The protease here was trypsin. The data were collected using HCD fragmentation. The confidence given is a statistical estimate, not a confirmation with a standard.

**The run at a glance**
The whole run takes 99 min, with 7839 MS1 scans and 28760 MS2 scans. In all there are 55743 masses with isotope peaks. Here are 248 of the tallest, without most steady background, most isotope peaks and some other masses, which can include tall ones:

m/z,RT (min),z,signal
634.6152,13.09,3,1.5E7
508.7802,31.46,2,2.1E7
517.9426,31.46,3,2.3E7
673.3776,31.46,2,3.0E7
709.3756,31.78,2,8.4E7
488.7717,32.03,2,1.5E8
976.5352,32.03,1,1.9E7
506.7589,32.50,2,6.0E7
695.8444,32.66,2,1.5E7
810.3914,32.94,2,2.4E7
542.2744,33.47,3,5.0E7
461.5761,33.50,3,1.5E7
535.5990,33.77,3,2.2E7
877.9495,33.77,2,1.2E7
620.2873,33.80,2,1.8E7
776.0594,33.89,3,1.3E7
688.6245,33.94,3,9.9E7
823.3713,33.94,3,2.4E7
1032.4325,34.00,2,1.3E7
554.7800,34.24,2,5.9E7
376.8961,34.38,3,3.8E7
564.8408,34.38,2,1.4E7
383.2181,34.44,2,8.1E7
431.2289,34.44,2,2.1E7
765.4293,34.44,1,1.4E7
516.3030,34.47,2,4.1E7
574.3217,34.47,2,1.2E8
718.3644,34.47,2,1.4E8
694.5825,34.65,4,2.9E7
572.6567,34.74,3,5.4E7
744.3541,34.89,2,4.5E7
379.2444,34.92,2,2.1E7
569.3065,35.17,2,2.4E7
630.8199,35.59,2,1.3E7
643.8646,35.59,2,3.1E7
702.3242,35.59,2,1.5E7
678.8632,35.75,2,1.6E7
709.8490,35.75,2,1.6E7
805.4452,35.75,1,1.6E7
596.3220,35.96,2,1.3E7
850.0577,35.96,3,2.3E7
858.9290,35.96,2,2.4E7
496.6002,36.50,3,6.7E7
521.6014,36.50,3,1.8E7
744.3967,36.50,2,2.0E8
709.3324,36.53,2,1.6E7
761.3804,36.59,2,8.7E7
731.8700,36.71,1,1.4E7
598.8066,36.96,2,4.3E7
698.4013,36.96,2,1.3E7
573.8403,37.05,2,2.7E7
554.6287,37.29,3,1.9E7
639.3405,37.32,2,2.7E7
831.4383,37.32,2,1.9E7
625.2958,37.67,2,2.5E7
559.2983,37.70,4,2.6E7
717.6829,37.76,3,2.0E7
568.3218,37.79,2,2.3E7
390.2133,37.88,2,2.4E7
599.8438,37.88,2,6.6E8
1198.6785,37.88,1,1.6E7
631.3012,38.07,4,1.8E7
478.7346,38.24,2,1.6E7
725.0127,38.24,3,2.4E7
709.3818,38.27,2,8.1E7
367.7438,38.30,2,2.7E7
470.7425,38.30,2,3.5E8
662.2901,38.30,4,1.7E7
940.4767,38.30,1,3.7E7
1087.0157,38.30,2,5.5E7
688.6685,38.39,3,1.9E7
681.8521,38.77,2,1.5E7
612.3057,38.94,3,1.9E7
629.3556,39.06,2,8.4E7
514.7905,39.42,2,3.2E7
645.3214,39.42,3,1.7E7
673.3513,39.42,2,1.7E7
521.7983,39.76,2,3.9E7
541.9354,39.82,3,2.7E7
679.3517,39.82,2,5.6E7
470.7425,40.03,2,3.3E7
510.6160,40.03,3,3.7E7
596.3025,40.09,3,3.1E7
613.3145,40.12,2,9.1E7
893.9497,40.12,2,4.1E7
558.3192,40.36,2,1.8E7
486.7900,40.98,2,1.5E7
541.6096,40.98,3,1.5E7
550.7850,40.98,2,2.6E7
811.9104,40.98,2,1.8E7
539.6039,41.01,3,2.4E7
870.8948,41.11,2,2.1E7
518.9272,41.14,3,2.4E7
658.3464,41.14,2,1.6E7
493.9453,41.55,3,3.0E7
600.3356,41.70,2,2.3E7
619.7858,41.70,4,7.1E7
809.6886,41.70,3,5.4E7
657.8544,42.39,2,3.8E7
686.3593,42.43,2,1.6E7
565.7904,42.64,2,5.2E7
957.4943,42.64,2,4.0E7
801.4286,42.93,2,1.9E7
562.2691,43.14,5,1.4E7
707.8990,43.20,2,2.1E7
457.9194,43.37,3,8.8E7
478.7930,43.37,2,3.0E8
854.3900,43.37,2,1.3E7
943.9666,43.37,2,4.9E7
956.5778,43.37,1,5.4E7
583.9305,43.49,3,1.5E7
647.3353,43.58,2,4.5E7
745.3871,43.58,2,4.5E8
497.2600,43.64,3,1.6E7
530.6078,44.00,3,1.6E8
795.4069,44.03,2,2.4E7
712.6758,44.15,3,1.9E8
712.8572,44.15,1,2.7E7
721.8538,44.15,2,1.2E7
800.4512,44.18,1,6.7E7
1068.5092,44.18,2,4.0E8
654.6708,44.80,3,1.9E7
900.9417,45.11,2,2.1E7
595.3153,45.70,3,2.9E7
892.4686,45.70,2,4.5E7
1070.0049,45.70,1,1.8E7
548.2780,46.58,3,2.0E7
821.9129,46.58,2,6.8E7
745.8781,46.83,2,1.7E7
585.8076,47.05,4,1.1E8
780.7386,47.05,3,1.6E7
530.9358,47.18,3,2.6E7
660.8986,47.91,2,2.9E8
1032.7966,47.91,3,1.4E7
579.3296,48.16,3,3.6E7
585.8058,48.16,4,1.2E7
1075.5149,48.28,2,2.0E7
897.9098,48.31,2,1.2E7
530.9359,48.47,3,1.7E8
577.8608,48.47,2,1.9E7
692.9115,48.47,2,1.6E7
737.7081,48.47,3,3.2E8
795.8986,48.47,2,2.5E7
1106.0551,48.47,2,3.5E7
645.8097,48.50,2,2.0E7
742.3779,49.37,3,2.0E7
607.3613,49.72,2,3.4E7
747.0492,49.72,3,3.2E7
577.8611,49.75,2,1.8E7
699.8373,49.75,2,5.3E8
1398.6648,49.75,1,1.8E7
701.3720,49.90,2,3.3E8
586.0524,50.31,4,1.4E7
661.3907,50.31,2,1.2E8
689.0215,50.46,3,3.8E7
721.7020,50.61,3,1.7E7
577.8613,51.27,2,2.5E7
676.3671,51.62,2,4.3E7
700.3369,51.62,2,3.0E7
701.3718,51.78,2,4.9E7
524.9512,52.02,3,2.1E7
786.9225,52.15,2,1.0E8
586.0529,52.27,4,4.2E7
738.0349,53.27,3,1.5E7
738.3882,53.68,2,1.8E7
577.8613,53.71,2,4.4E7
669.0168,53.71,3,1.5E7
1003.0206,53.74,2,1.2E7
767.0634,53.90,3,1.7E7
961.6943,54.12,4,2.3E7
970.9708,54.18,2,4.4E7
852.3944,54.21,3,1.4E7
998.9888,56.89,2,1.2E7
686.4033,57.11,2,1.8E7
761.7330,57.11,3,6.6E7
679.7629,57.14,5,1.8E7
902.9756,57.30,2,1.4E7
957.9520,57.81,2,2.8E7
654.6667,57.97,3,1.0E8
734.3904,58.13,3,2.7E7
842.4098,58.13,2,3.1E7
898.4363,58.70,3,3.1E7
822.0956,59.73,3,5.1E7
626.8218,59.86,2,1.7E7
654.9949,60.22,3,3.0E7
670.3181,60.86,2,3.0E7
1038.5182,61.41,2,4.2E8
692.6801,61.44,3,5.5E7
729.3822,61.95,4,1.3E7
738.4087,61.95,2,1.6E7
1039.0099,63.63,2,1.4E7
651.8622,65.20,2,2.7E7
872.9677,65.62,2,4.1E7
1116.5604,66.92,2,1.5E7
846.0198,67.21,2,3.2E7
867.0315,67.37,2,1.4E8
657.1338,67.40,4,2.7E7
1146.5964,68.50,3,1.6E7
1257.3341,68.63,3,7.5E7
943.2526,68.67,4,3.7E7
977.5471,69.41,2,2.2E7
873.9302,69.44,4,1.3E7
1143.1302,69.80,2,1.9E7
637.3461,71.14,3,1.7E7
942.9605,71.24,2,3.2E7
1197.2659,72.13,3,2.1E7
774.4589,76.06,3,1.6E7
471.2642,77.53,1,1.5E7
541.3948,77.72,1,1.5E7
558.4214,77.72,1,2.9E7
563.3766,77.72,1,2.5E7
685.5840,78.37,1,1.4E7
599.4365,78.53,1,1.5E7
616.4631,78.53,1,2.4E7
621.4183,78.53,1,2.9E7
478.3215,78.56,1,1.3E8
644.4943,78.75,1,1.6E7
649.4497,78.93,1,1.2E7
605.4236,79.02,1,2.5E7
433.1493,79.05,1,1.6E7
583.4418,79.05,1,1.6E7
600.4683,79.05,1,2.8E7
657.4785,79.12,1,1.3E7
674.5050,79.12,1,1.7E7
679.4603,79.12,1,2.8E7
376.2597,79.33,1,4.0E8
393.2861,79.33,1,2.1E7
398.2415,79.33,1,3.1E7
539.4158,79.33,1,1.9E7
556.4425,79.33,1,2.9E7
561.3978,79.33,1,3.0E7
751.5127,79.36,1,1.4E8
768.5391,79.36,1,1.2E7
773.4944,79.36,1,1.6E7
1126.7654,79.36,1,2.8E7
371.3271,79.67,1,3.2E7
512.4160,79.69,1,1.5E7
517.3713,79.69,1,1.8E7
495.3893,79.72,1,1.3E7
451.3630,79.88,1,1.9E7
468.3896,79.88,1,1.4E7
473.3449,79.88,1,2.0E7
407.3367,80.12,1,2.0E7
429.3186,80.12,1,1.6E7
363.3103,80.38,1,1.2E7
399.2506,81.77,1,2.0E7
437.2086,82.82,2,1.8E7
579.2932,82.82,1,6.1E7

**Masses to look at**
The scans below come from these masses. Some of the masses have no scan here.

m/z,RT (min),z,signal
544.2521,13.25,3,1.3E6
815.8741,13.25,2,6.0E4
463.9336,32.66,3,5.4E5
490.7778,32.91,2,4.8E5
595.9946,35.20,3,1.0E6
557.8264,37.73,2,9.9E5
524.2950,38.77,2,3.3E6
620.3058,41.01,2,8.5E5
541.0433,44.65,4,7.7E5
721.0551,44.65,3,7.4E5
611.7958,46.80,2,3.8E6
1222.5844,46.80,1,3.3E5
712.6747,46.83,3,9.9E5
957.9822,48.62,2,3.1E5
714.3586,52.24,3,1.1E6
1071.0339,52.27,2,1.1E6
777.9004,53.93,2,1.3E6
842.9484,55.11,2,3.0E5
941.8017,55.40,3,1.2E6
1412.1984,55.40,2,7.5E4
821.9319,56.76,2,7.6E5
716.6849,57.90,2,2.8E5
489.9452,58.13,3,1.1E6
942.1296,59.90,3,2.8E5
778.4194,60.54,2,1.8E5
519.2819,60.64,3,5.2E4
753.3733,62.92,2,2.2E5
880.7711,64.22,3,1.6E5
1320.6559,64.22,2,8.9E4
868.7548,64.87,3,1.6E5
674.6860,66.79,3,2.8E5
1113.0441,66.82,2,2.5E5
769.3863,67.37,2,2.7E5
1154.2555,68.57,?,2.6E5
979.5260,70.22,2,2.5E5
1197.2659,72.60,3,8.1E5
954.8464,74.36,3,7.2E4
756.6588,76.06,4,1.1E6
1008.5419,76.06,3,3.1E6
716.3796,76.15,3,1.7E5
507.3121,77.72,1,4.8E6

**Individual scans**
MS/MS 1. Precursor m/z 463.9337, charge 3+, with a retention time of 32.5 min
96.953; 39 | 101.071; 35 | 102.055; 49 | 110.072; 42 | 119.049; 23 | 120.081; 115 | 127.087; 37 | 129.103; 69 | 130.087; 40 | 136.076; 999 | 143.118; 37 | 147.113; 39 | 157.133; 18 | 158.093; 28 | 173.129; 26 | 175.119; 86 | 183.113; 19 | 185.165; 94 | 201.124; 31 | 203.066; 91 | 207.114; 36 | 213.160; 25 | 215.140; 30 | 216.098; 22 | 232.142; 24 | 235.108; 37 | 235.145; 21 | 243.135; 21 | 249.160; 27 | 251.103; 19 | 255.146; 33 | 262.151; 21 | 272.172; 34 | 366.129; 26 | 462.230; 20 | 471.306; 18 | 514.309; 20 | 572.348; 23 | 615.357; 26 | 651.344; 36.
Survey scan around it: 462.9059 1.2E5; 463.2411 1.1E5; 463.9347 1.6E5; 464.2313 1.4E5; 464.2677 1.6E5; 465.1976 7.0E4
Ions assigned: none
Candidates: no reliable match

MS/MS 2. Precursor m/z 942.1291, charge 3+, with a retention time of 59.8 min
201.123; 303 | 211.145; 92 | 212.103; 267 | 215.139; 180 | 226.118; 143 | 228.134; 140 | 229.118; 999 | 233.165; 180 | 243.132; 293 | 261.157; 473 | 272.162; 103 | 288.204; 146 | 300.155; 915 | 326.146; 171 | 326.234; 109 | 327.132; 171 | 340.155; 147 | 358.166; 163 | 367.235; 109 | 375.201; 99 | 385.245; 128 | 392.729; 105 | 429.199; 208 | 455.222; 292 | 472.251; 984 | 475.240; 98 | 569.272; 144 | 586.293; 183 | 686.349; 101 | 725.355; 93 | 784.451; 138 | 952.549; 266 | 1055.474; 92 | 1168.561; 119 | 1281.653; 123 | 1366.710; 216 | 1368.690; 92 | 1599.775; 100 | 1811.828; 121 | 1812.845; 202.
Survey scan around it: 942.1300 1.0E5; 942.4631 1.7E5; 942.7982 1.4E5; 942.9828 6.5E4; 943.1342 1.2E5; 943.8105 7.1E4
Ions assigned: 229.118 [b2] | 472.251 [y4] | 300.155 [b3] | 261.157 [y2] | 201.123 [a2] | 243.132 [LE internal] | 455.222 [y4-17] | 212.103 [NP internal] | 429.199 [DALE internal] | 586.293 [y5] | 215.139 [LE-28 internal] | 326.146 [NPN internal] | 327.132 [PDN internal] | 569.272 [y5-17] | 228.134 [GGL internal] | 1168.561 [b21-17^2] | 272.162 [a3] | 375.201 [y3] | 725.355 [PDNRIE internal]
Candidates:
  LDALEPDNRIESEGGLIETWNPNNK: 85%

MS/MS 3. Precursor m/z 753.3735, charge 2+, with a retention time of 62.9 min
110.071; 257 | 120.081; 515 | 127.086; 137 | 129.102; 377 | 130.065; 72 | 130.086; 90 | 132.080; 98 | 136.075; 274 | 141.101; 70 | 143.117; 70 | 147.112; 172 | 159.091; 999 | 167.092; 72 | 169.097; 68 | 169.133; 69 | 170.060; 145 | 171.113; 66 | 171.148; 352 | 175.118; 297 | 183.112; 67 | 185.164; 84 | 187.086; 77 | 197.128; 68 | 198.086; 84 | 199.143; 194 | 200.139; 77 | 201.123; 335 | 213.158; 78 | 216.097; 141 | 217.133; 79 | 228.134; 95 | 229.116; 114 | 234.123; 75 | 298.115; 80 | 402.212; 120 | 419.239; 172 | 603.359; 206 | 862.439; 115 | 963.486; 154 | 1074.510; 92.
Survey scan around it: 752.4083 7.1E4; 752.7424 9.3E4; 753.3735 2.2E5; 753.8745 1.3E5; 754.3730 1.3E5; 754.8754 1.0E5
Ions assigned: 159.091 [immonium W] | 120.081 [immonium F] | 201.123 [a2] | 175.118 [y1] | 603.359 [y5] | 419.239 [y3] | 963.486 [y9] | 402.212 [y3-17] | 862.439 [y8] | 229.116 [b2] | 1074.510 [y10-17]
Candidates:
  DLWQTGSDALPFR: 99%

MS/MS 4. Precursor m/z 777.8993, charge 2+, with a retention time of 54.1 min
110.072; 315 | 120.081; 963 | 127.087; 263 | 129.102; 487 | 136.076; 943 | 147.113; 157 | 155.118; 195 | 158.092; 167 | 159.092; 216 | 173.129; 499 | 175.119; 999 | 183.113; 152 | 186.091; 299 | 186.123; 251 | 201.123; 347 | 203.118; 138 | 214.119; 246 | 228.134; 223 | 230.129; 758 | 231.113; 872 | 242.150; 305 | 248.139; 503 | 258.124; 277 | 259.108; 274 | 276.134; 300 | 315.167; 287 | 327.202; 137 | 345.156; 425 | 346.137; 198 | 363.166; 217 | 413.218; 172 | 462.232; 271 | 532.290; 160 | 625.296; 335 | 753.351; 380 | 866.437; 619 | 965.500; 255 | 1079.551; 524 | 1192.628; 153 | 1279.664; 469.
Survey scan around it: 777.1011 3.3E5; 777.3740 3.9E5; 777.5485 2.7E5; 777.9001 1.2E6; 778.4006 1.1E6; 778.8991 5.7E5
Ions assigned: 175.119 [y1] | 120.081 [immonium F] | 136.076 [immonium Y] | 866.437 [y7] | 1079.551 [y9] | 248.139 [a2] | 173.129 [SI-28 internal] | 1279.664 [y11] | 345.156 [b3-18] | 753.351 [y6] | 201.123 [SI internal] | 625.296 [y5] | 242.150 [LQ internal] | 276.134 [b2] | 315.167 [SIN internal] | 258.124 [b2-18] | 259.108 [b2-17] | 462.232 [y4] | 965.500 [y8] | 186.123 [NV-28 internal] | 214.119 [NV internal] | 228.134 [IN internal] | 363.166 [b3] | 346.137 [b3-17] | 158.092 [y1-17] | 1192.628 [y10] | 183.113 [SI-18 internal] | 327.202 [INV internal]
Candidates:
  QFSINVLQYSAER: 99%

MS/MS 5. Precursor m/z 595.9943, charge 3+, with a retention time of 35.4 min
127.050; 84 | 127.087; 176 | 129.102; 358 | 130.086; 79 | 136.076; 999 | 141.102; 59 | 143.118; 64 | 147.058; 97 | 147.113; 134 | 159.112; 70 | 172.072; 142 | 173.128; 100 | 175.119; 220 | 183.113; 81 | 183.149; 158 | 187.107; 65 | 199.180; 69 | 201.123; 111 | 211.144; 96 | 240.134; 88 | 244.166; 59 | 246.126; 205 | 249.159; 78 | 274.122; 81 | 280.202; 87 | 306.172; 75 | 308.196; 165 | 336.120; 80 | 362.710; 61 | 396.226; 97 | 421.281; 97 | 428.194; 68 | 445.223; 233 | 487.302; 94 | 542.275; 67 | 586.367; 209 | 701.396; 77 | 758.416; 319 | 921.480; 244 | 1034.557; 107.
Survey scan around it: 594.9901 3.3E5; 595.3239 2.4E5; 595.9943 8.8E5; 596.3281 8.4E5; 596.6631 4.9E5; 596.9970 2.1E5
Ions assigned: 136.076 [immonium Y] | 129.102 [y1-18] | 758.416 [y7] | 921.480 [y8] | 445.223 [b3] | 586.367 [y5] | 308.196 [PPI internal] | 183.149 [PI-28 internal] | 147.113 [y1] | 1034.557 [y9] | 421.281 [PPII internal] | 211.144 [PI internal] | 487.302 [y4] | 336.120 [YGD internal] | 130.086 [y1-17] | 701.396 [y6] | 159.112 [VS-28 internal] | 428.194 [b3-17] | 542.275 [b4] | 187.107 [VS internal] | 244.166 [y2]
Candidates:
  C[+57.0215]VK[+57.0215]PPIIYGDVSRPK: 40%
  [+57.0215]-C[+57.0215]VKPPIIYGDVSRPK: 35%
The peaks do not settle the modification site.

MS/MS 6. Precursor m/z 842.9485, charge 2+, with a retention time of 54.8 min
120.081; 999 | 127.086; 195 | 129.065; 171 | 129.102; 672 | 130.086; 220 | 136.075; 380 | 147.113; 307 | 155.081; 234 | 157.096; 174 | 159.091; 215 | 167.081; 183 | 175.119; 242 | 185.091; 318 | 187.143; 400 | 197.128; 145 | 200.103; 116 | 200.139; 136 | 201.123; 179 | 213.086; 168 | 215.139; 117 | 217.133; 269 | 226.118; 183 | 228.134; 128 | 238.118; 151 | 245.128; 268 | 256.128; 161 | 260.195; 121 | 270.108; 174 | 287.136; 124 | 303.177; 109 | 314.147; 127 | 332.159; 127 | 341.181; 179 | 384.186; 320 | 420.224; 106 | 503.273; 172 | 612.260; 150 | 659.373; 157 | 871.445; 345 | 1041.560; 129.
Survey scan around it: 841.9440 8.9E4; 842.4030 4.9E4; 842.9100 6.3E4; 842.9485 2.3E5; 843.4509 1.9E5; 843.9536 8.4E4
Ions assigned: 120.081 [immonium F] | 129.102 [y1-18] | 871.445 [y8] | 384.186 [PSAQ internal] | 147.113 [y1] | 217.133 [a2] | 245.128 [b2] | 130.086 [y1-17] | 270.108 [PDG internal] | 503.273 [y4] | 256.128 [PSA internal] | 659.373 [y6] | 238.118 [PSA-18 internal] | 612.260 [PDGVEN internal] | 1041.560 [y10] | 314.147 [b3-18] | 332.159 [b3] | 287.136 [SAQ internal] | 260.195 [y2]
Candidates:
  FPSAQLGLPDGVENLK: 98%

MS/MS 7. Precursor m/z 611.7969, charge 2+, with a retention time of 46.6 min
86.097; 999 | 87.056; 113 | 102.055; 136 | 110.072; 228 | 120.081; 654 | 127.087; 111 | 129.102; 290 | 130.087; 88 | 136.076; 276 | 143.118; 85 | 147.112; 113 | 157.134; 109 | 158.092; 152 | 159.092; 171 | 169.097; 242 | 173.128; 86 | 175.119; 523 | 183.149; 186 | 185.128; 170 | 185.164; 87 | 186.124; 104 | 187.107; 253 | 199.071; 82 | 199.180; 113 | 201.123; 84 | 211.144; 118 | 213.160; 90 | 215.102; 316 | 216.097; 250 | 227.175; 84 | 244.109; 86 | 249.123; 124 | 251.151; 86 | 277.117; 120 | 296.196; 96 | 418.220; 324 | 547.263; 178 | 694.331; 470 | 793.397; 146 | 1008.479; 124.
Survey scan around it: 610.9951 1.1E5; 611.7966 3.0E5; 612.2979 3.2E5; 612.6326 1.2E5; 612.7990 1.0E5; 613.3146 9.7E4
Ions assigned: 120.081 [immonium F] | 175.119 [y1] | 694.331 [y5] | 418.220 [y3] | 215.102 [b2] | 187.107 [a2] | 216.097 [TN internal] | 547.263 [y4] | 159.092 [immonium W] | 158.092 [y1-17] | 793.397 [y6] | 102.055 [immonium E] | 249.123 [FE-28 internal] | 277.117 [FE internal] | 87.056 [immonium N] | 244.109 [GW internal]
Candidates:
  VDTNVFEGWR: 99%

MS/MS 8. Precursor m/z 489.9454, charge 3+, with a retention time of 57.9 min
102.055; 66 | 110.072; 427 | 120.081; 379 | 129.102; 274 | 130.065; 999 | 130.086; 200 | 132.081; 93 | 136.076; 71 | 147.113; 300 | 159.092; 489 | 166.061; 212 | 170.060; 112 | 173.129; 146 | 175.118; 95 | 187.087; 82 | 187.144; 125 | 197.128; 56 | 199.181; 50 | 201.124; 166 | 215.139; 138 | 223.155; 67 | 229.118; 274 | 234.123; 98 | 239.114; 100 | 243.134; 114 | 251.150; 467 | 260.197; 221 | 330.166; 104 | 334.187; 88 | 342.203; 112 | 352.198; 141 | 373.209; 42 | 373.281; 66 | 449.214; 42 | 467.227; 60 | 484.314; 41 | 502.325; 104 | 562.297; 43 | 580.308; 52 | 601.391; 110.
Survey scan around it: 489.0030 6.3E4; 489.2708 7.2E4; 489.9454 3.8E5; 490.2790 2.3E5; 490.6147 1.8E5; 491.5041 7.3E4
Ions assigned: 159.092 [immonium W] | 251.150 [b2] | 110.072 [immonium H] | 147.113 [y1] | 229.118 [ID internal] | 129.102 [y1-18] | 260.197 [y2] | 130.086 [y1-17] | 201.124 [TV internal] | 173.129 [TV-28 internal] | 352.198 [b3] | 215.139 [TI internal] | 187.144 [y3^2] | 243.134 [EL internal] | 342.203 [VEL internal] | 601.391 [y5] | 502.325 [y4] | 330.166 [TID internal] | 239.114 [HT internal] | 334.187 [b3-18] | 223.155 [a2] | 102.055 [immonium E] | 373.281 [y3] | 467.227 [HTID internal] | 197.128 [TI-18 internal] | 580.308 [b5] | 562.297 [b5-18] | 484.314 [y4-18]
Candidates:
  IHTIDWTVELLK: 99%

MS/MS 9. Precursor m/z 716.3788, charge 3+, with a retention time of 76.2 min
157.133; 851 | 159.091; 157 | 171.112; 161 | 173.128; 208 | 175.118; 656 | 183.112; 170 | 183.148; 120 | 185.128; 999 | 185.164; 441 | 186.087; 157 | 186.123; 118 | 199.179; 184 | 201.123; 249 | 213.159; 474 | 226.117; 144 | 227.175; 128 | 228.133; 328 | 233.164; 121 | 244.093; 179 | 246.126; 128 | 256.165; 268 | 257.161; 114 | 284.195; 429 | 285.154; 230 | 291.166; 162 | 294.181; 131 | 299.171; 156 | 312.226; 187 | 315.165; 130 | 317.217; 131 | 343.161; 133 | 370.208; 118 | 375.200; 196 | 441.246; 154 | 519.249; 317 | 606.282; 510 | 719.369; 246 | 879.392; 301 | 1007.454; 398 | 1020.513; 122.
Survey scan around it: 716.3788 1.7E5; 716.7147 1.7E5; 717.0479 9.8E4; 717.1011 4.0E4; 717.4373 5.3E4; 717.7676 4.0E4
Ions assigned: 185.128 [b2] | 157.133 [a2] | 175.118 [y1] | 606.282 [y6] | 213.159 [VI internal] | 185.164 [VI-28 internal] | 284.195 [AVI internal] | 1007.454 [y9] | 228.133 [LN internal] | 519.249 [y5] | 879.392 [y8] | 256.165 [b3] | 201.123 [LS internal] | 719.369 [y7] | 285.154 [NAV internal] | 173.128 [LS-28 internal] | 375.200 [y3] | 183.112 [LS-18 internal] | 171.112 [AV internal] | 186.087 [NA internal] | 299.171 [ALN internal] | 370.208 [AALN internal]
Candidates:
  IAALNAVINFIQC[+57.0215]LSGSAER: 90%

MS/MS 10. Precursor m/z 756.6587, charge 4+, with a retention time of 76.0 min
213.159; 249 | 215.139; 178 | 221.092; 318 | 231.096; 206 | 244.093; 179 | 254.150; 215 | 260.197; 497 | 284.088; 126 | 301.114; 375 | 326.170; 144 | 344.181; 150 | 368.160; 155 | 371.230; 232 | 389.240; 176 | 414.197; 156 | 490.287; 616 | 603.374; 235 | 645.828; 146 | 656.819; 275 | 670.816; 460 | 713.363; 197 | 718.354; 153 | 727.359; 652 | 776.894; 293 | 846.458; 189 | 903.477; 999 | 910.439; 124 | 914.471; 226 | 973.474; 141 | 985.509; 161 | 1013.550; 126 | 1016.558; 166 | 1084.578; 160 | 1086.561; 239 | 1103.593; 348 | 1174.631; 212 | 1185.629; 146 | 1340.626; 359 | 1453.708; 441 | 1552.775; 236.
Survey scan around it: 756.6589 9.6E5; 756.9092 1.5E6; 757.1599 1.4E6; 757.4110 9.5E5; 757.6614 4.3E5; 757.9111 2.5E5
Ions assigned: 903.477 [y8] | 727.359 [b13^2] | 490.287 [y4] | 260.197 [y2] | 670.816 [b12^2] | 1453.708 [b13] | 301.114 [GNE internal] | 1340.626 [b12] | 1103.593 [y10] | 221.092 [b2] | 776.894 [b14^2] | 213.159 [LV internal] | 1086.561 [y10-17] | 1552.775 [b14] | 603.374 [y5] | 371.230 [y3-18] | 1174.631 [y11] | 231.096 [TE internal] | 846.458 [y7] | 244.093 [NE internal] | 215.139 [IT internal] | 389.240 [y3] | 1016.558 [y9] | 414.197 [LGNE internal] | 368.160 [b3] | 718.354 [b13-18^2] | 344.181 [EIT internal] | 326.170 [EIT-18 internal] | 910.439 [b8]
Candidates:
  YGFTAVDRPEGFLVLAIASLGNEITELK: 99%

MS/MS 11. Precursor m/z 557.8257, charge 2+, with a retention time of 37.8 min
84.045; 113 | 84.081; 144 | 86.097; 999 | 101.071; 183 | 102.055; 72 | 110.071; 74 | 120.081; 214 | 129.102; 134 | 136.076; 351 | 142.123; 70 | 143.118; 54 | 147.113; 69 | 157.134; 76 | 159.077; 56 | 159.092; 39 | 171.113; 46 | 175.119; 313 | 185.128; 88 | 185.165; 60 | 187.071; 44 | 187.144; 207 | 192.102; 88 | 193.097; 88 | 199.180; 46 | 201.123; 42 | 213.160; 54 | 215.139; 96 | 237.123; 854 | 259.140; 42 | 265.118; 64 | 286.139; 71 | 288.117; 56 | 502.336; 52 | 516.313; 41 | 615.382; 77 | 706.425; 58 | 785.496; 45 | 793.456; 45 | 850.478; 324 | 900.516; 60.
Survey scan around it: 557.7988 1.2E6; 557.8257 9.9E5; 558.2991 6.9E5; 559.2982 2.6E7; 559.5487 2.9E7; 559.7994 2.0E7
Ions assigned: 86.097 [immonium L/I] | 175.119 [y1] | 187.144 [a2] | 215.139 [b2] | 615.382 [y5] | 286.139 [DAV internal] | 900.516 [y8] | 288.117 [TDA internal] | 516.313 [y4]
Candidates:
  ITDAVVLIDR: 99%
Likely co-fragmented peptide: TYGSGFLITR, 2+, precursor 557.80. Ions: 265.118 [b2] | 502.336 [y4] | 706.425 [y6] | 793.456 [y7] | 850.478 [y8]

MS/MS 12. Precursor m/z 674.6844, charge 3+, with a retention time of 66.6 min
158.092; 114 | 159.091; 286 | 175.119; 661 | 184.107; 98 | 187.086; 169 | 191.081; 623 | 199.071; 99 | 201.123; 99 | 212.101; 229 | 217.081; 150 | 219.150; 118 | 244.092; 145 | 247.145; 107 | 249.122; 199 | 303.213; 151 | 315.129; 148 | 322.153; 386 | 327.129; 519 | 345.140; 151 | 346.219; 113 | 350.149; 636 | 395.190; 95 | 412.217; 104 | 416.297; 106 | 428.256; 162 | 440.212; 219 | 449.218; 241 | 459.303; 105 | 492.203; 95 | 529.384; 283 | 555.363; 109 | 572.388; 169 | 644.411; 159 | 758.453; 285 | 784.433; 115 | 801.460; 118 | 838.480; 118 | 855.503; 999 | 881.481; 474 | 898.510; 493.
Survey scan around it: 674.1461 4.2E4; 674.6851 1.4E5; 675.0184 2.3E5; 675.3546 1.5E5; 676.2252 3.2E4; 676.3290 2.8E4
Ions assigned: none
Candidates: unidentified

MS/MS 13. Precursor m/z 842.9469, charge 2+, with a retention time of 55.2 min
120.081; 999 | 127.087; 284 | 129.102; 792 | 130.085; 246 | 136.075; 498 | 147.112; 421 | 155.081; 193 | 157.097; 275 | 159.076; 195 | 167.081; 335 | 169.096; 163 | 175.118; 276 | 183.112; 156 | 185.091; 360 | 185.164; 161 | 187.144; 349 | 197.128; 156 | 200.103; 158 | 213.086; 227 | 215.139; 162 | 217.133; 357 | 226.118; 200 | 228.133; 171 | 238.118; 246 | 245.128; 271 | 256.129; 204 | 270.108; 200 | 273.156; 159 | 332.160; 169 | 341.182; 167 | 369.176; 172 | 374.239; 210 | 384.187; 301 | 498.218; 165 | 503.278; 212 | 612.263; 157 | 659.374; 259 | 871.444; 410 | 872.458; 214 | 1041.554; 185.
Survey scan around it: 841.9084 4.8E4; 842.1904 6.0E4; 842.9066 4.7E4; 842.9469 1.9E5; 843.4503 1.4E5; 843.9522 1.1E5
Same precursor as scan 6 and at about the same time. Shared peaks include scan 6's b2, b3, y1, y4, y6, y8 and y10.
Ions assigned: 120.081 [immonium F] | 129.102 [y1-18] | 147.112 [y1] | 871.444 [y8] | 217.133 [a2] | 384.187 [PSAQ internal] | 245.128 [b2] | 659.374 [y6] | 130.085 [y1-17] | 238.118 [PSA-18 internal] | 503.278 [y4] | 374.239 [y3] | 256.129 [PSA internal] | 270.108 [PDG internal] | 1041.554 [y10] | 369.176 [PDGV internal] | 332.160 [b3] | 498.218 [PDGVE internal] | 612.263 [PDGVEN internal]
Candidates:
  FPSAQLGLPDGVENLK: 99%

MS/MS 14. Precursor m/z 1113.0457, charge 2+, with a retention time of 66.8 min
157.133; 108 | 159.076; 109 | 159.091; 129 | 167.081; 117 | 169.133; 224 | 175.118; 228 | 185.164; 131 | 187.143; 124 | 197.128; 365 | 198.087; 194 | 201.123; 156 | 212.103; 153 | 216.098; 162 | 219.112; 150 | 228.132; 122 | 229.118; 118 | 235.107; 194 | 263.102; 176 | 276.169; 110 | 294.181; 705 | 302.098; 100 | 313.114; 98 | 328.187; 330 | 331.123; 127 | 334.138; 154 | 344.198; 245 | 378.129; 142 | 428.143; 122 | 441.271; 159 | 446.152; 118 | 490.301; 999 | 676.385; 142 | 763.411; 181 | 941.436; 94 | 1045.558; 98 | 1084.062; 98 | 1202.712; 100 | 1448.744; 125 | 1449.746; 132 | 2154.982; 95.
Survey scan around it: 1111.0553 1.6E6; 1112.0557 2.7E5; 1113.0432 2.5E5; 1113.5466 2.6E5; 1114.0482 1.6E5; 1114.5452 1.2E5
Ions assigned: 490.301 [y4] | 294.181 [y2] | 197.128 [PV internal] | 344.198 [PVF internal] | 169.133 [PV-28 internal] | 198.087 [b3-18] | 235.107 [DF-28 internal] | 763.411 [y6] | 263.102 [DF internal] | 216.098 [b3] | 201.123 [VT internal] | 334.138 [DFA internal] | 219.112 [FA internal] | 378.129 [DDF internal] | 676.385 [y5] | 1449.746 [y15 13C] | 159.091 [immonium W] | 331.123 [b4] | 1448.744 [y15] | 428.143 [b5-18] | 228.132 [IGG internal] | 446.152 [b5] | 276.169 [y2-18] | 159.076 [SA internal] | 302.098 [ADD internal] | 313.114 [b4-18]
Candidates:
  GSADDFAIGGTGGVTGVSWPVFK: 90%

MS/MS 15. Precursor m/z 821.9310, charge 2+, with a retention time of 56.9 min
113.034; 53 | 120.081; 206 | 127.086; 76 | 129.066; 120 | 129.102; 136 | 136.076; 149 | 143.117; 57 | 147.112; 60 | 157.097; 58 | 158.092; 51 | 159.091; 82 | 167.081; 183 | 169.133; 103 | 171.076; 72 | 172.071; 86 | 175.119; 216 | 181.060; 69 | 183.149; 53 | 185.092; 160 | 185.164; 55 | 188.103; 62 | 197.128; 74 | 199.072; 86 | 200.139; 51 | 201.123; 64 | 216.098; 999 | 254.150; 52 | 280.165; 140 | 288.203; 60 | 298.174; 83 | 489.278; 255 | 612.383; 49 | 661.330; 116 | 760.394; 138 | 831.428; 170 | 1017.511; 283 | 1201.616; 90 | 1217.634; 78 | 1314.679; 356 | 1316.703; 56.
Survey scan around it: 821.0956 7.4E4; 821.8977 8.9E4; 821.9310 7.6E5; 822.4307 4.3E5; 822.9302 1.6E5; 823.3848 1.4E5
Ions assigned: 216.098 [b2] | 1314.679 [y12] | 1017.511 [y9] | 489.278 [y4] | 175.119 [y1] | 167.081 [PS-18 internal] | 831.428 [y8] | 185.092 [PS internal] | 280.165 [IPS-18 internal] | 760.394 [y7] | 129.102 [VG-28 internal] | 661.330 [y6] | 199.072 [b2-17] | 298.174 [IPS internal] | 159.091 [immonium W] | 1217.634 [y11] | 201.123 [SI internal] | 188.103 [a2] | 157.097 [VG internal] | 158.092 [y1-17]
Candidates:
  TNIPSIWAVGDVTNR: 99%

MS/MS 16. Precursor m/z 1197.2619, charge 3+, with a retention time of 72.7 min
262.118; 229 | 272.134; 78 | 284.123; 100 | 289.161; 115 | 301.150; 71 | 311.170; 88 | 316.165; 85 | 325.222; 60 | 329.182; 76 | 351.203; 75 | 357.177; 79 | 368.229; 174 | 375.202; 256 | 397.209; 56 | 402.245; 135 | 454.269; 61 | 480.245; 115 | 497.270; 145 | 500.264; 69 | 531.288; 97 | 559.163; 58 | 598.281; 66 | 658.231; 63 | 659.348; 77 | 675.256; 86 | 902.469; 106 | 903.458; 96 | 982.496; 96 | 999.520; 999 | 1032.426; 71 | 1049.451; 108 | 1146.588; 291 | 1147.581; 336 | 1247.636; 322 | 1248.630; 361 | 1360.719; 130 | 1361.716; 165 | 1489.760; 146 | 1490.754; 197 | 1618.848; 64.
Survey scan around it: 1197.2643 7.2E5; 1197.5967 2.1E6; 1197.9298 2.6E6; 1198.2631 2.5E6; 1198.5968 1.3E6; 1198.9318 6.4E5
Ions assigned: none
Candidates: none found

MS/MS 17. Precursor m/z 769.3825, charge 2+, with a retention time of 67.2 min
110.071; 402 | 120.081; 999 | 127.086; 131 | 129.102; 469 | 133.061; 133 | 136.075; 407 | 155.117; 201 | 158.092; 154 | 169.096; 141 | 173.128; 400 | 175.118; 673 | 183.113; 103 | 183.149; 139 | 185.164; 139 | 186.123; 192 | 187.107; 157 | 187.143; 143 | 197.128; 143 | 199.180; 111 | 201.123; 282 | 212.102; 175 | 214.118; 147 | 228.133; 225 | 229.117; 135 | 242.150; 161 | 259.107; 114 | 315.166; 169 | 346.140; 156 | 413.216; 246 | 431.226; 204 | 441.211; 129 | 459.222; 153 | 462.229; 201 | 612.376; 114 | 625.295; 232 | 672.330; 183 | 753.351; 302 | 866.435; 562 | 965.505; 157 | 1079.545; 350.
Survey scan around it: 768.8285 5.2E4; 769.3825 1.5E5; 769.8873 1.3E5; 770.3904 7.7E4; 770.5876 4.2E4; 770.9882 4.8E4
Against scan 4, this peptide measures about 17.03 Da lighter. Recurring here: scan 4's y1, y4, y5, y6, y7, y8 and y9. Moved by the same mass: scan 4's b2 to 259.107, b3 to 346.140.
Ions assigned: 120.081 [immonium F] | 175.118 [y1] | 866.435 [y7] | 136.075 [immonium Y] | 173.128 [SI-28 internal] | 1079.545 [y9] | 753.351 [y6] | 201.123 [SI internal] | 625.295 [y5] | 228.133 [IN internal] | 431.226 [a4] | 462.229 [y4] | 186.123 [NV-28 internal] | 672.330 [b6] | 315.166 [SIN internal] | 242.150 [LQ internal] | 965.505 [y8] | 346.140 [b3] | 158.092 [y1-17] | 459.222 [b4] | 214.118 [NV internal] | 441.211 [b4-18] | 259.107 [b2] | 183.113 [SI-18 internal]
Candidates:
  [-17.0265]-QFSINVLQYSAER: 99%

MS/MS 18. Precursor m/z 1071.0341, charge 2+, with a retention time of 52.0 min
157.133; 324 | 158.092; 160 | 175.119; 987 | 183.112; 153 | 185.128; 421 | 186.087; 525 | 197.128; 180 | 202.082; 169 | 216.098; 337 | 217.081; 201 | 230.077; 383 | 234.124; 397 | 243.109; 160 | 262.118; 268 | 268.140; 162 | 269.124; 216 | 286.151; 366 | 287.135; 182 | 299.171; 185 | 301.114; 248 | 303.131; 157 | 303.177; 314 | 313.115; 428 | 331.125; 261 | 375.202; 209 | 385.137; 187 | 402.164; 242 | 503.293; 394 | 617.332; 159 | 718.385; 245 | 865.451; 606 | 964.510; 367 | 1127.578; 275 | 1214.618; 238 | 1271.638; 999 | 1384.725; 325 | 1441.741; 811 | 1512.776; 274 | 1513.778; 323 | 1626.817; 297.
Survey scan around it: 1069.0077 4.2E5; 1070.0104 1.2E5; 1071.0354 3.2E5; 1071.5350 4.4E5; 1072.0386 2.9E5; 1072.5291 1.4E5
Ions assigned: 1271.638 [y11] | 175.119 [y1] | 1441.741 [y13] | 865.451 [y7] | 186.087 [AN internal] | 313.115 [NDT-18 internal] | 185.128 [b2] | 503.293 [y4] | 230.077 [ND internal] | 964.510 [y8] | 286.151 [y2-17] | 216.098 [TN internal] | 1384.725 [y12] | 157.133 [a2] | 1513.778 [y14 13C] | 303.177 [y2] | 1626.817 [y15] | 1127.578 [y9] | 1512.776 [y14] | 331.125 [NDT internal] | 301.114 [AND internal] | 718.385 [y6] | 402.164 [ANDT internal] | 1214.618 [y10] | 269.124 [TNA-18 internal] | 217.081 [DT internal] | 299.171 [b3] | 287.135 [TNA internal] | 202.082 [NS internal] | 158.092 [y1-17] | 243.109 [NAG internal] | 617.332 [y5] | 303.131 [TNS internal]
Candidates:
  IANDTNAGLGSYVFTNSIQR: 99%

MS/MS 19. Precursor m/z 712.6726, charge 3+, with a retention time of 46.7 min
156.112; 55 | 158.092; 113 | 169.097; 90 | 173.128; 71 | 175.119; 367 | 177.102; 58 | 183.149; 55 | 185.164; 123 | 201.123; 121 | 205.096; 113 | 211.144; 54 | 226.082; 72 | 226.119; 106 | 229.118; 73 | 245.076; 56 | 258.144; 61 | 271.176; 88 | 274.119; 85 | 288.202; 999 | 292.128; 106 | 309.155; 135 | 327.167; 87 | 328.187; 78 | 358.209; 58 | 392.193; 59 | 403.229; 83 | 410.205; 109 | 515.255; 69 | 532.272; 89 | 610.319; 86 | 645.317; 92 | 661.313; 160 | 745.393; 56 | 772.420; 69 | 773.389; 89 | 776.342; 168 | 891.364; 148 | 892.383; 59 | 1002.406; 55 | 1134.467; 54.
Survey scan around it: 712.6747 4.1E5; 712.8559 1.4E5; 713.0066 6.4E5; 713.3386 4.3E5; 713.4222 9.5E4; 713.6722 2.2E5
Ions assigned: 288.202 [y2] | 175.119 [y1] | 776.342 [y6] | 661.313 [y5] | 891.364 [y7] | 201.123 [DL-28 internal] | 158.092 [y1-17] | 226.119 [PAG internal] | 169.097 [PA internal] | 773.389 [b8-18] | 532.272 [y4] | 271.176 [y2-17] | 327.167 [PAGT internal] | 610.319 [b7-18] | 403.229 [y3] | 229.118 [DL internal] | 245.076 [DE internal] | 183.149 [a2] | 1002.406 [y8-17] | 211.144 [b2]
Candidates:
  LPAGTTSYLVNQDDEEDLR: 85%

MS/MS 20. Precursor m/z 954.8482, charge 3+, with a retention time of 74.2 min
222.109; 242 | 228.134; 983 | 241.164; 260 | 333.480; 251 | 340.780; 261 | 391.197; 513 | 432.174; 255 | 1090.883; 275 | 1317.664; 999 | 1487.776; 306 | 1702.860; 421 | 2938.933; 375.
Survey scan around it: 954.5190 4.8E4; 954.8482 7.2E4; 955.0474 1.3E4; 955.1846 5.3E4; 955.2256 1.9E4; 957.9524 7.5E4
Ions assigned: 1317.664 [y11] | 228.134 [b2] | 391.197 [b3] | 1702.860 [y15] | 1487.776 [y13]
Candidates:
  INYLATSVIALSQGIPFFHSGDEILR via the M+1 peak: 60%

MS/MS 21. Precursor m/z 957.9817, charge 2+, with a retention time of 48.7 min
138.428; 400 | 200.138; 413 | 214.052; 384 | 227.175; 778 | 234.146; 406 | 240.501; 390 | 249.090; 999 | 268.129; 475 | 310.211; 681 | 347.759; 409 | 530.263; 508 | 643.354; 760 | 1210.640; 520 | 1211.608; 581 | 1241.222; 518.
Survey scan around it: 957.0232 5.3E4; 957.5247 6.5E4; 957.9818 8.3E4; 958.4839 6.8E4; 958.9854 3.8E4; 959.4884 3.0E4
Ions assigned: 249.090 [b2] | 643.354 [y6] | 1210.640 [y12] | 530.263 [y5]
Candidates:
  TM[+15.9949]TEIIPGLQGDIPGNSR: 55%

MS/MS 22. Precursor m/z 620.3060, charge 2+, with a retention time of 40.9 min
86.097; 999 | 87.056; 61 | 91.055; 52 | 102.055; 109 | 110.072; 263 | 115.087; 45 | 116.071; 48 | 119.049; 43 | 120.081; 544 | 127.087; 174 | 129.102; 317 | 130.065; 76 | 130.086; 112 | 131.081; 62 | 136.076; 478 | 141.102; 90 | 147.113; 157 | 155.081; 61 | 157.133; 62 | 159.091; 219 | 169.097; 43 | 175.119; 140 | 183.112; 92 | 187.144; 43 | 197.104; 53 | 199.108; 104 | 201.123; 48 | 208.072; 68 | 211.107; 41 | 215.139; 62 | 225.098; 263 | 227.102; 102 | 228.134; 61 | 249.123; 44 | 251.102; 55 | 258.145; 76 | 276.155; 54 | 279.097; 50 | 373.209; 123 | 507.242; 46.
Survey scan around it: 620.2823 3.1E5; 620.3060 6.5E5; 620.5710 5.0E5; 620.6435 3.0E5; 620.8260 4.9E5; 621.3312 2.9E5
Ions assigned: 86.097 [immonium L/I] | 120.081 [immonium F] | 129.102 [y1-18] | 159.091 [immonium W] | 147.113 [y1] | 130.086 [y1-17] | 102.055 [immonium E] | 258.145 [y2-18] | 87.056 [immonium N] | 228.134 [b2] | 276.155 [y2] | 507.242 [y5] | 249.123 [TF internal] | 211.107 [b2-17]
Candidates:
  LNWATFSSGEK: 90%

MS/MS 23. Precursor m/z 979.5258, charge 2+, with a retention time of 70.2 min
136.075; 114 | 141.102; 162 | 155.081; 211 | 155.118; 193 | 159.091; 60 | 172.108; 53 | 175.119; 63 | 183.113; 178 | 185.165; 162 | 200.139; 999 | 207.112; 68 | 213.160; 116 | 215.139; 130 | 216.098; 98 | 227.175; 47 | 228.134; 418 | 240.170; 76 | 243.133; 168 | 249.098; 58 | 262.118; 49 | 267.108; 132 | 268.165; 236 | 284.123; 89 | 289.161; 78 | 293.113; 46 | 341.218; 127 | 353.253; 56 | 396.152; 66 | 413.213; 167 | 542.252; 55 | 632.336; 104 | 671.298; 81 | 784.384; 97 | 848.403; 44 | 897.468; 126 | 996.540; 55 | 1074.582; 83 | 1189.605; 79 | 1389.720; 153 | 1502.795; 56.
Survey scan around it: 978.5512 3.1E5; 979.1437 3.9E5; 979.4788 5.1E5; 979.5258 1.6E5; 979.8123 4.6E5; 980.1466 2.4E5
Ions assigned: 1389.720 [y13] | 632.336 [y6] | 1074.582 [y10] | 1189.605 [y11] | 289.161 [y3] | 175.119 [y1] | 1502.795 [y14] | 848.403 [y8]
Candidates:
  TSPGLISIDLLTDTIEGGR: 90%

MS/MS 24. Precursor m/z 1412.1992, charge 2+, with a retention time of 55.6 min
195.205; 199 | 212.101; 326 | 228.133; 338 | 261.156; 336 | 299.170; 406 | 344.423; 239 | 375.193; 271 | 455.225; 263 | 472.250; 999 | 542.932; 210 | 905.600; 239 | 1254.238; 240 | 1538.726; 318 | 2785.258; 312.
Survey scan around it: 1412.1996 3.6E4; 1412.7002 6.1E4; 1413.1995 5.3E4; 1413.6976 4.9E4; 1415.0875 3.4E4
Ions assigned: 472.250 [y4] | 299.170 [b3] | 228.133 [b2] | 261.156 [y2] | 212.101 [NP internal] | 1538.726 [b14] | 375.193 [y3] | 455.225 [y4-17]
Candidates:
  LNALEPDNRIESEGGLIETWNPNNK: 90%

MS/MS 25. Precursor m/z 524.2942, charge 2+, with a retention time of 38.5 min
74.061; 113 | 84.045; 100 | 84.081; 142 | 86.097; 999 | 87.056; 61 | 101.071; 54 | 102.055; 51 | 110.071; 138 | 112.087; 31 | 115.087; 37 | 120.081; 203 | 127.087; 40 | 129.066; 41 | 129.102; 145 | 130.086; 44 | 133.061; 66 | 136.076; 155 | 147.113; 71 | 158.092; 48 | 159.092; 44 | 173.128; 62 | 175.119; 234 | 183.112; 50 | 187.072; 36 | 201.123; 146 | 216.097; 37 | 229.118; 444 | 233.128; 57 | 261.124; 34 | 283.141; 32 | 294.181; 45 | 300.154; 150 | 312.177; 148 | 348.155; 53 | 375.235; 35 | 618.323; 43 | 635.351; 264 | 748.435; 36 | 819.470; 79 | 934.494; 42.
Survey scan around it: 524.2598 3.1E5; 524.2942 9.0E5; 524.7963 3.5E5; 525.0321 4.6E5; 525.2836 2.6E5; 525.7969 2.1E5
Ions assigned: 86.097 [immonium L/I] | 229.118 [b2] | 635.351 [y5] | 175.119 [y1] | 136.076 [immonium Y] | 300.154 [b3] | 201.123 [a2] | 819.470 [y7] | 233.128 [PY-28 internal] | 348.155 [PYS internal] | 158.092 [y1-17] | 618.323 [y5-17] | 934.494 [y8] | 748.435 [y6] | 187.072 [DA internal] | 375.235 [y3] | 261.124 [PY internal] | 112.087 [immonium R-17]
Candidates:
  IDALPYSIR: 99%

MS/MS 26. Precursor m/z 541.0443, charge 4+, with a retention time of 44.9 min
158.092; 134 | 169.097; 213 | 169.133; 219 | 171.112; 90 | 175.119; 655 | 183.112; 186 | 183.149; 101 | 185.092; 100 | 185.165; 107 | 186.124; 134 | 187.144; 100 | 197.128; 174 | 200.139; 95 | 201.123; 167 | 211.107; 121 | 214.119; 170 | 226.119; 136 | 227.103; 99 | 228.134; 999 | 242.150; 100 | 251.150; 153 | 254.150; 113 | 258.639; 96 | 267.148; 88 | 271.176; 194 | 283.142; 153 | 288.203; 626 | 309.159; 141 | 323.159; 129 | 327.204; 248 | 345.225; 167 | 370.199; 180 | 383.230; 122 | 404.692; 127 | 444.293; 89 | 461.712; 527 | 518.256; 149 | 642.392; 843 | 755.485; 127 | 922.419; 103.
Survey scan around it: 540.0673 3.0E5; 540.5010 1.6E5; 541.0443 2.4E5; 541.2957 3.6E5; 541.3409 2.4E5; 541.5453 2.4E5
Ions assigned: 228.134 [NL internal] | 642.392 [y6] | 175.119 [y1] | 288.203 [y2] | 461.712 [b7^2] | 327.204 [LNV internal] | 169.133 [PV-28 internal] | 271.176 [y5^2] | 370.199 [b3-18] | 197.128 [PV internal] | 214.119 [NV internal] | 345.225 [y3] | 251.150 [b2] | 518.256 [b8^2] | 158.092 [y1-17] | 186.124 [NV-28 internal] | 323.159 [b5^2] | 404.692 [b6^2] | 254.150 [PVG internal] | 922.419 [b7] | 258.639 [b4^2] | 200.139 [NL-28 internal] | 171.112 [GI internal] | 444.293 [y4]
Candidates:
  HLHQEYNLLNVGTTPVGIR: 99%

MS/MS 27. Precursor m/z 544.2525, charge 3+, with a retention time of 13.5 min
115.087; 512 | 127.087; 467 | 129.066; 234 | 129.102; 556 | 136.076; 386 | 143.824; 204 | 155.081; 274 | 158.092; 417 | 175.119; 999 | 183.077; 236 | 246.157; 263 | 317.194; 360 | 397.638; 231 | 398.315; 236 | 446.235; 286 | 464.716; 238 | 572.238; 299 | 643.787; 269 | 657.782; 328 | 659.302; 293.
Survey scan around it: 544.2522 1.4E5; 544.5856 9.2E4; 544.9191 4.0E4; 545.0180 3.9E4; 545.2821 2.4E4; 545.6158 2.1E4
Ions assigned: 175.119 [y1] | 158.092 [y1-17] | 317.194 [y3] | 657.782 [b10^2] | 572.238 [b4] | 659.302 [y11^2] | 446.235 [y4] | 246.157 [y2] | 464.716 [b7^2]
Candidates:
  [+27.9949]-EREEAEREQEAAR: 85%

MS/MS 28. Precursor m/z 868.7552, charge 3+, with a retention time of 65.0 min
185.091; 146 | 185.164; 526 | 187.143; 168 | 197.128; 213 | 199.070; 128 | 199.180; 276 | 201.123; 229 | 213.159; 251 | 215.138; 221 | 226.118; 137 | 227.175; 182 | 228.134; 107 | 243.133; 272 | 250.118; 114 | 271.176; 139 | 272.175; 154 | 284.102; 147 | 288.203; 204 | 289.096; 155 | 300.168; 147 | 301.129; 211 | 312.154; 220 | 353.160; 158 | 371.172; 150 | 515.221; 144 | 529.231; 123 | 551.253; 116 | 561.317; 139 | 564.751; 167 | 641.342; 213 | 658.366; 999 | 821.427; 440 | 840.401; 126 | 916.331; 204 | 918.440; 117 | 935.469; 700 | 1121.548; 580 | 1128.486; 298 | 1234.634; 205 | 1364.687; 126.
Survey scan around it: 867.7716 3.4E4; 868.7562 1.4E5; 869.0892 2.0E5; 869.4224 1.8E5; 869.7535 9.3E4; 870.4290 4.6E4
Ions assigned: 658.366 [y5] | 935.469 [y7] | 1121.548 [y8] | 185.164 [a2] | 821.427 [y6] | 1128.486 [b11] | 243.133 [LE internal] | 213.159 [b2] | 215.138 [LE-28 internal] | 312.154 [b6-18^2] | 641.342 [y5-17] | 301.129 [WN internal] | 1234.634 [y9] | 288.203 [y2] | 564.751 [b11^2] | 353.160 [PSW-18 internal] | 289.096 [AC[+57.0215]G internal] | 272.175 [LW-28 internal] | 371.172 [PSW internal] | 300.168 [LW internal] | 185.091 [PS internal] | 271.176 [y2-17] | 561.317 [y4] | 840.401 [b8] | 529.231 [b10^2] | 918.440 [y15^2]
Candidates:
  LVSM[+15.9949]GHQAC[+57.0215]GALELWNYPSWLR: 99%

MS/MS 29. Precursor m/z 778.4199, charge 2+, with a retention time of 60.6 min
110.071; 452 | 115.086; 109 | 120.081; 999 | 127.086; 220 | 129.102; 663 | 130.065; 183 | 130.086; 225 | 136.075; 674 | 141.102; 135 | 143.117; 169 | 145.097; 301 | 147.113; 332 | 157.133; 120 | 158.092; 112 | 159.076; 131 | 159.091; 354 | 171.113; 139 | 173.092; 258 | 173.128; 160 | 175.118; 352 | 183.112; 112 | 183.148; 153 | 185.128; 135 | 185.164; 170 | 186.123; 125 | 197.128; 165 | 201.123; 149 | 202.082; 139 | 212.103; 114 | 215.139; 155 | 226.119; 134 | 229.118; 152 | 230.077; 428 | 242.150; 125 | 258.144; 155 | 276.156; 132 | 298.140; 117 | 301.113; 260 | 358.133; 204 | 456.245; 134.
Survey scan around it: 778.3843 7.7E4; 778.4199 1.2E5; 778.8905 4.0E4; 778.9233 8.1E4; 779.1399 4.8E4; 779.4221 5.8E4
Ions assigned: 129.102 [y1-18] | 230.077 [b2] | 147.113 [y1] | 301.113 [b3] | 130.086 [y1-17] | 358.133 [b4] | 258.144 [y2-18] | 202.082 [a2] | 276.156 [y2] | 242.150 [AGL internal]
Candidates:
  NDAGLAAAELALAVEK: 90%

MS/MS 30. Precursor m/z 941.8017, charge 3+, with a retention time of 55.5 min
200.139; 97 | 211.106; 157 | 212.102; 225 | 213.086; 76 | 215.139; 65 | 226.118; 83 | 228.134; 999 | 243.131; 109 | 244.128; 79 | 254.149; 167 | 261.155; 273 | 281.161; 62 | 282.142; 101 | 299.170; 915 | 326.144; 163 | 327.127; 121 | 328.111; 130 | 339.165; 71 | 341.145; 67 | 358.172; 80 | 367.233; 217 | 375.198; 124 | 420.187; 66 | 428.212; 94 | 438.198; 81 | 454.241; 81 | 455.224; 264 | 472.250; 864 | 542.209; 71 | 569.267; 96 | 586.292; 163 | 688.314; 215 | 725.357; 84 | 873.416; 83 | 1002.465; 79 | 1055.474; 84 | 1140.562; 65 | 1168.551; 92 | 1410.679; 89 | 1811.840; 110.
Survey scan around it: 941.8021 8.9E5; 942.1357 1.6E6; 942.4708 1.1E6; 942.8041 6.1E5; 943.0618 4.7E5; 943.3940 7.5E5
The same neutral mass as scan 24, at another charge and at about the same time. Shared peaks include scan 24's b2, b3, y2, y3 and y4.
Ions assigned: 228.134 [b2] | 299.170 [b3] | 472.250 [y4] | 261.155 [y2] | 455.224 [y4-17] | 212.102 [NP internal] | 586.292 [y5] | 326.144 [NPN internal] | 211.106 [b2-17] | 375.198 [y3] | 327.127 [PDN internal] | 282.142 [b3-17] | 200.139 [a2] | 569.267 [y5-17] | 428.212 [y7-18^2] | 725.357 [PDNRIE internal] | 873.416 [y7] | 454.241 [y4-18] | 358.172 [y3-17] | 1002.465 [y8] | 244.128 [y2-17] | 213.086 [PD internal] | 281.161 [b3-18]
Candidates:
  LNALEPDNRIESEGGLIETWNPNNK: 90%

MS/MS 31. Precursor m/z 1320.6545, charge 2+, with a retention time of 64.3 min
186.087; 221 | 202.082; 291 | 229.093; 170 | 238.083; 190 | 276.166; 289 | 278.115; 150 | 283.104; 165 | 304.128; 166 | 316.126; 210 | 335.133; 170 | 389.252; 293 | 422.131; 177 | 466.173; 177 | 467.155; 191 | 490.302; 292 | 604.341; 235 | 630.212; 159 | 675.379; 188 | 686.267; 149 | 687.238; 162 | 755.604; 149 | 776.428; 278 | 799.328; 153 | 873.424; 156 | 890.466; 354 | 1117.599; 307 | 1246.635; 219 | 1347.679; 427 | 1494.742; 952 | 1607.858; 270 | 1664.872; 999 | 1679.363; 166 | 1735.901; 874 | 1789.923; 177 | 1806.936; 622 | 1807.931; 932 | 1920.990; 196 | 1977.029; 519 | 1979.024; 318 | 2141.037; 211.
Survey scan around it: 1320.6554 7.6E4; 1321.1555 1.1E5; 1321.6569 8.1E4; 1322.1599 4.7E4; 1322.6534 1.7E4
Ions assigned: 1664.872 [y15] | 1494.742 [y13] | 1807.931 [y17 13C] | 1735.901 [y16] | 1806.936 [y17] | 1977.029 [y19] | 1347.679 [y12] | 890.466 [y8] | 1117.599 [y10] | 389.252 [y3] | 490.302 [y4] | 202.082 [NS internal] | 276.166 [y2] | 776.428 [y7] | 1607.858 [y14] | 604.341 [y5] | 186.087 [b2] | 1246.635 [y11] | 316.126 [NNS internal] | 675.379 [y6] | 1789.923 [y17-17] | 335.133 [NYG internal] | 229.093 [NN internal] | 283.104 [b3-17] | 278.115 [NY internal]
Candidates:
  ANNSNYGLAAGIFTENLNTANTLTR: 99%

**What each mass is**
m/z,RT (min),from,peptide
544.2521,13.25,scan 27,[+27.9949]-EREEAEREQEAAR
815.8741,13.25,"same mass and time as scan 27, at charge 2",[+27.9949]-EREEAEREQEAAR
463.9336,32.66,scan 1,no label
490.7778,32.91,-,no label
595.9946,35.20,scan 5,C[+57.0215]VK[+57.0215]PPIIYGDVSRPK (only a guess)
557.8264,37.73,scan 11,ITDAVVLIDR
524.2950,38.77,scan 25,IDALPYSIR
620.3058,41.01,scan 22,LNWATFSSGEK
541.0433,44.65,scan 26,HLHQEYNLLNVGTTPVGIR
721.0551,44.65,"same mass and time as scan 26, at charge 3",HLHQEYNLLNVGTTPVGIR
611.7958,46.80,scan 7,VDTNVFEGWR
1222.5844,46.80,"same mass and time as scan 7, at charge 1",VDTNVFEGWR
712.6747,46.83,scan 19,LPAGTTSYLVNQDDEEDLR
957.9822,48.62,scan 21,TM[+15.9949]TEIIPGLQGDIPGNSR (uncertain)
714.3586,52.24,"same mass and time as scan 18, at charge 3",IANDTNAGLGSYVFTNSIQR
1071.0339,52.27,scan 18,IANDTNAGLGSYVFTNSIQR
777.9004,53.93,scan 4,QFSINVLQYSAER
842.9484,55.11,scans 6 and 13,FPSAQLGLPDGVENLK
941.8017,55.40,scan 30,LNALEPDNRIESEGGLIETWNPNNK
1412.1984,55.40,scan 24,LNALEPDNRIESEGGLIETWNPNNK
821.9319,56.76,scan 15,TNIPSIWAVGDVTNR
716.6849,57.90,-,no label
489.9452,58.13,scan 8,IHTIDWTVELLK
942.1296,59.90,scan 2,LDALEPDNRIESEGGLIETWNPNNK
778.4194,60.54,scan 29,NDAGLAAAELALAVEK
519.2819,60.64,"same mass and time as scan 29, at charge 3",NDAGLAAAELALAVEK
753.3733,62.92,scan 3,DLWQTGSDALPFR
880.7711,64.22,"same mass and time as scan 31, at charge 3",ANNSNYGLAAGIFTENLNTANTLTR
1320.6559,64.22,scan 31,ANNSNYGLAAGIFTENLNTANTLTR
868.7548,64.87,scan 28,LVSM[+15.9949]GHQAC[+57.0215]GALELWNYPSWLR
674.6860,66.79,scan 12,no label
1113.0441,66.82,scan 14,GSADDFAIGGTGGVTGVSWPVFK
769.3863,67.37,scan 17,[-17.0265]-QFSINVLQYSAER
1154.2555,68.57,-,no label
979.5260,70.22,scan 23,TSPGLISIDLLTDTIEGGR
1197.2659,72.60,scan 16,no label
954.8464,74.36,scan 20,INYLATSVIALSQGIPFFHSGDEILR via the M+1 peak (uncertain)
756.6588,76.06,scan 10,YGFTAVDRPEGFLVLAIASLGNEITELK
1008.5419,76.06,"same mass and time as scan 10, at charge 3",YGFTAVDRPEGFLVLAIASLGNEITELK
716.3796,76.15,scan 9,IAALNAVINFIQC[+57.0215]LSGSAER
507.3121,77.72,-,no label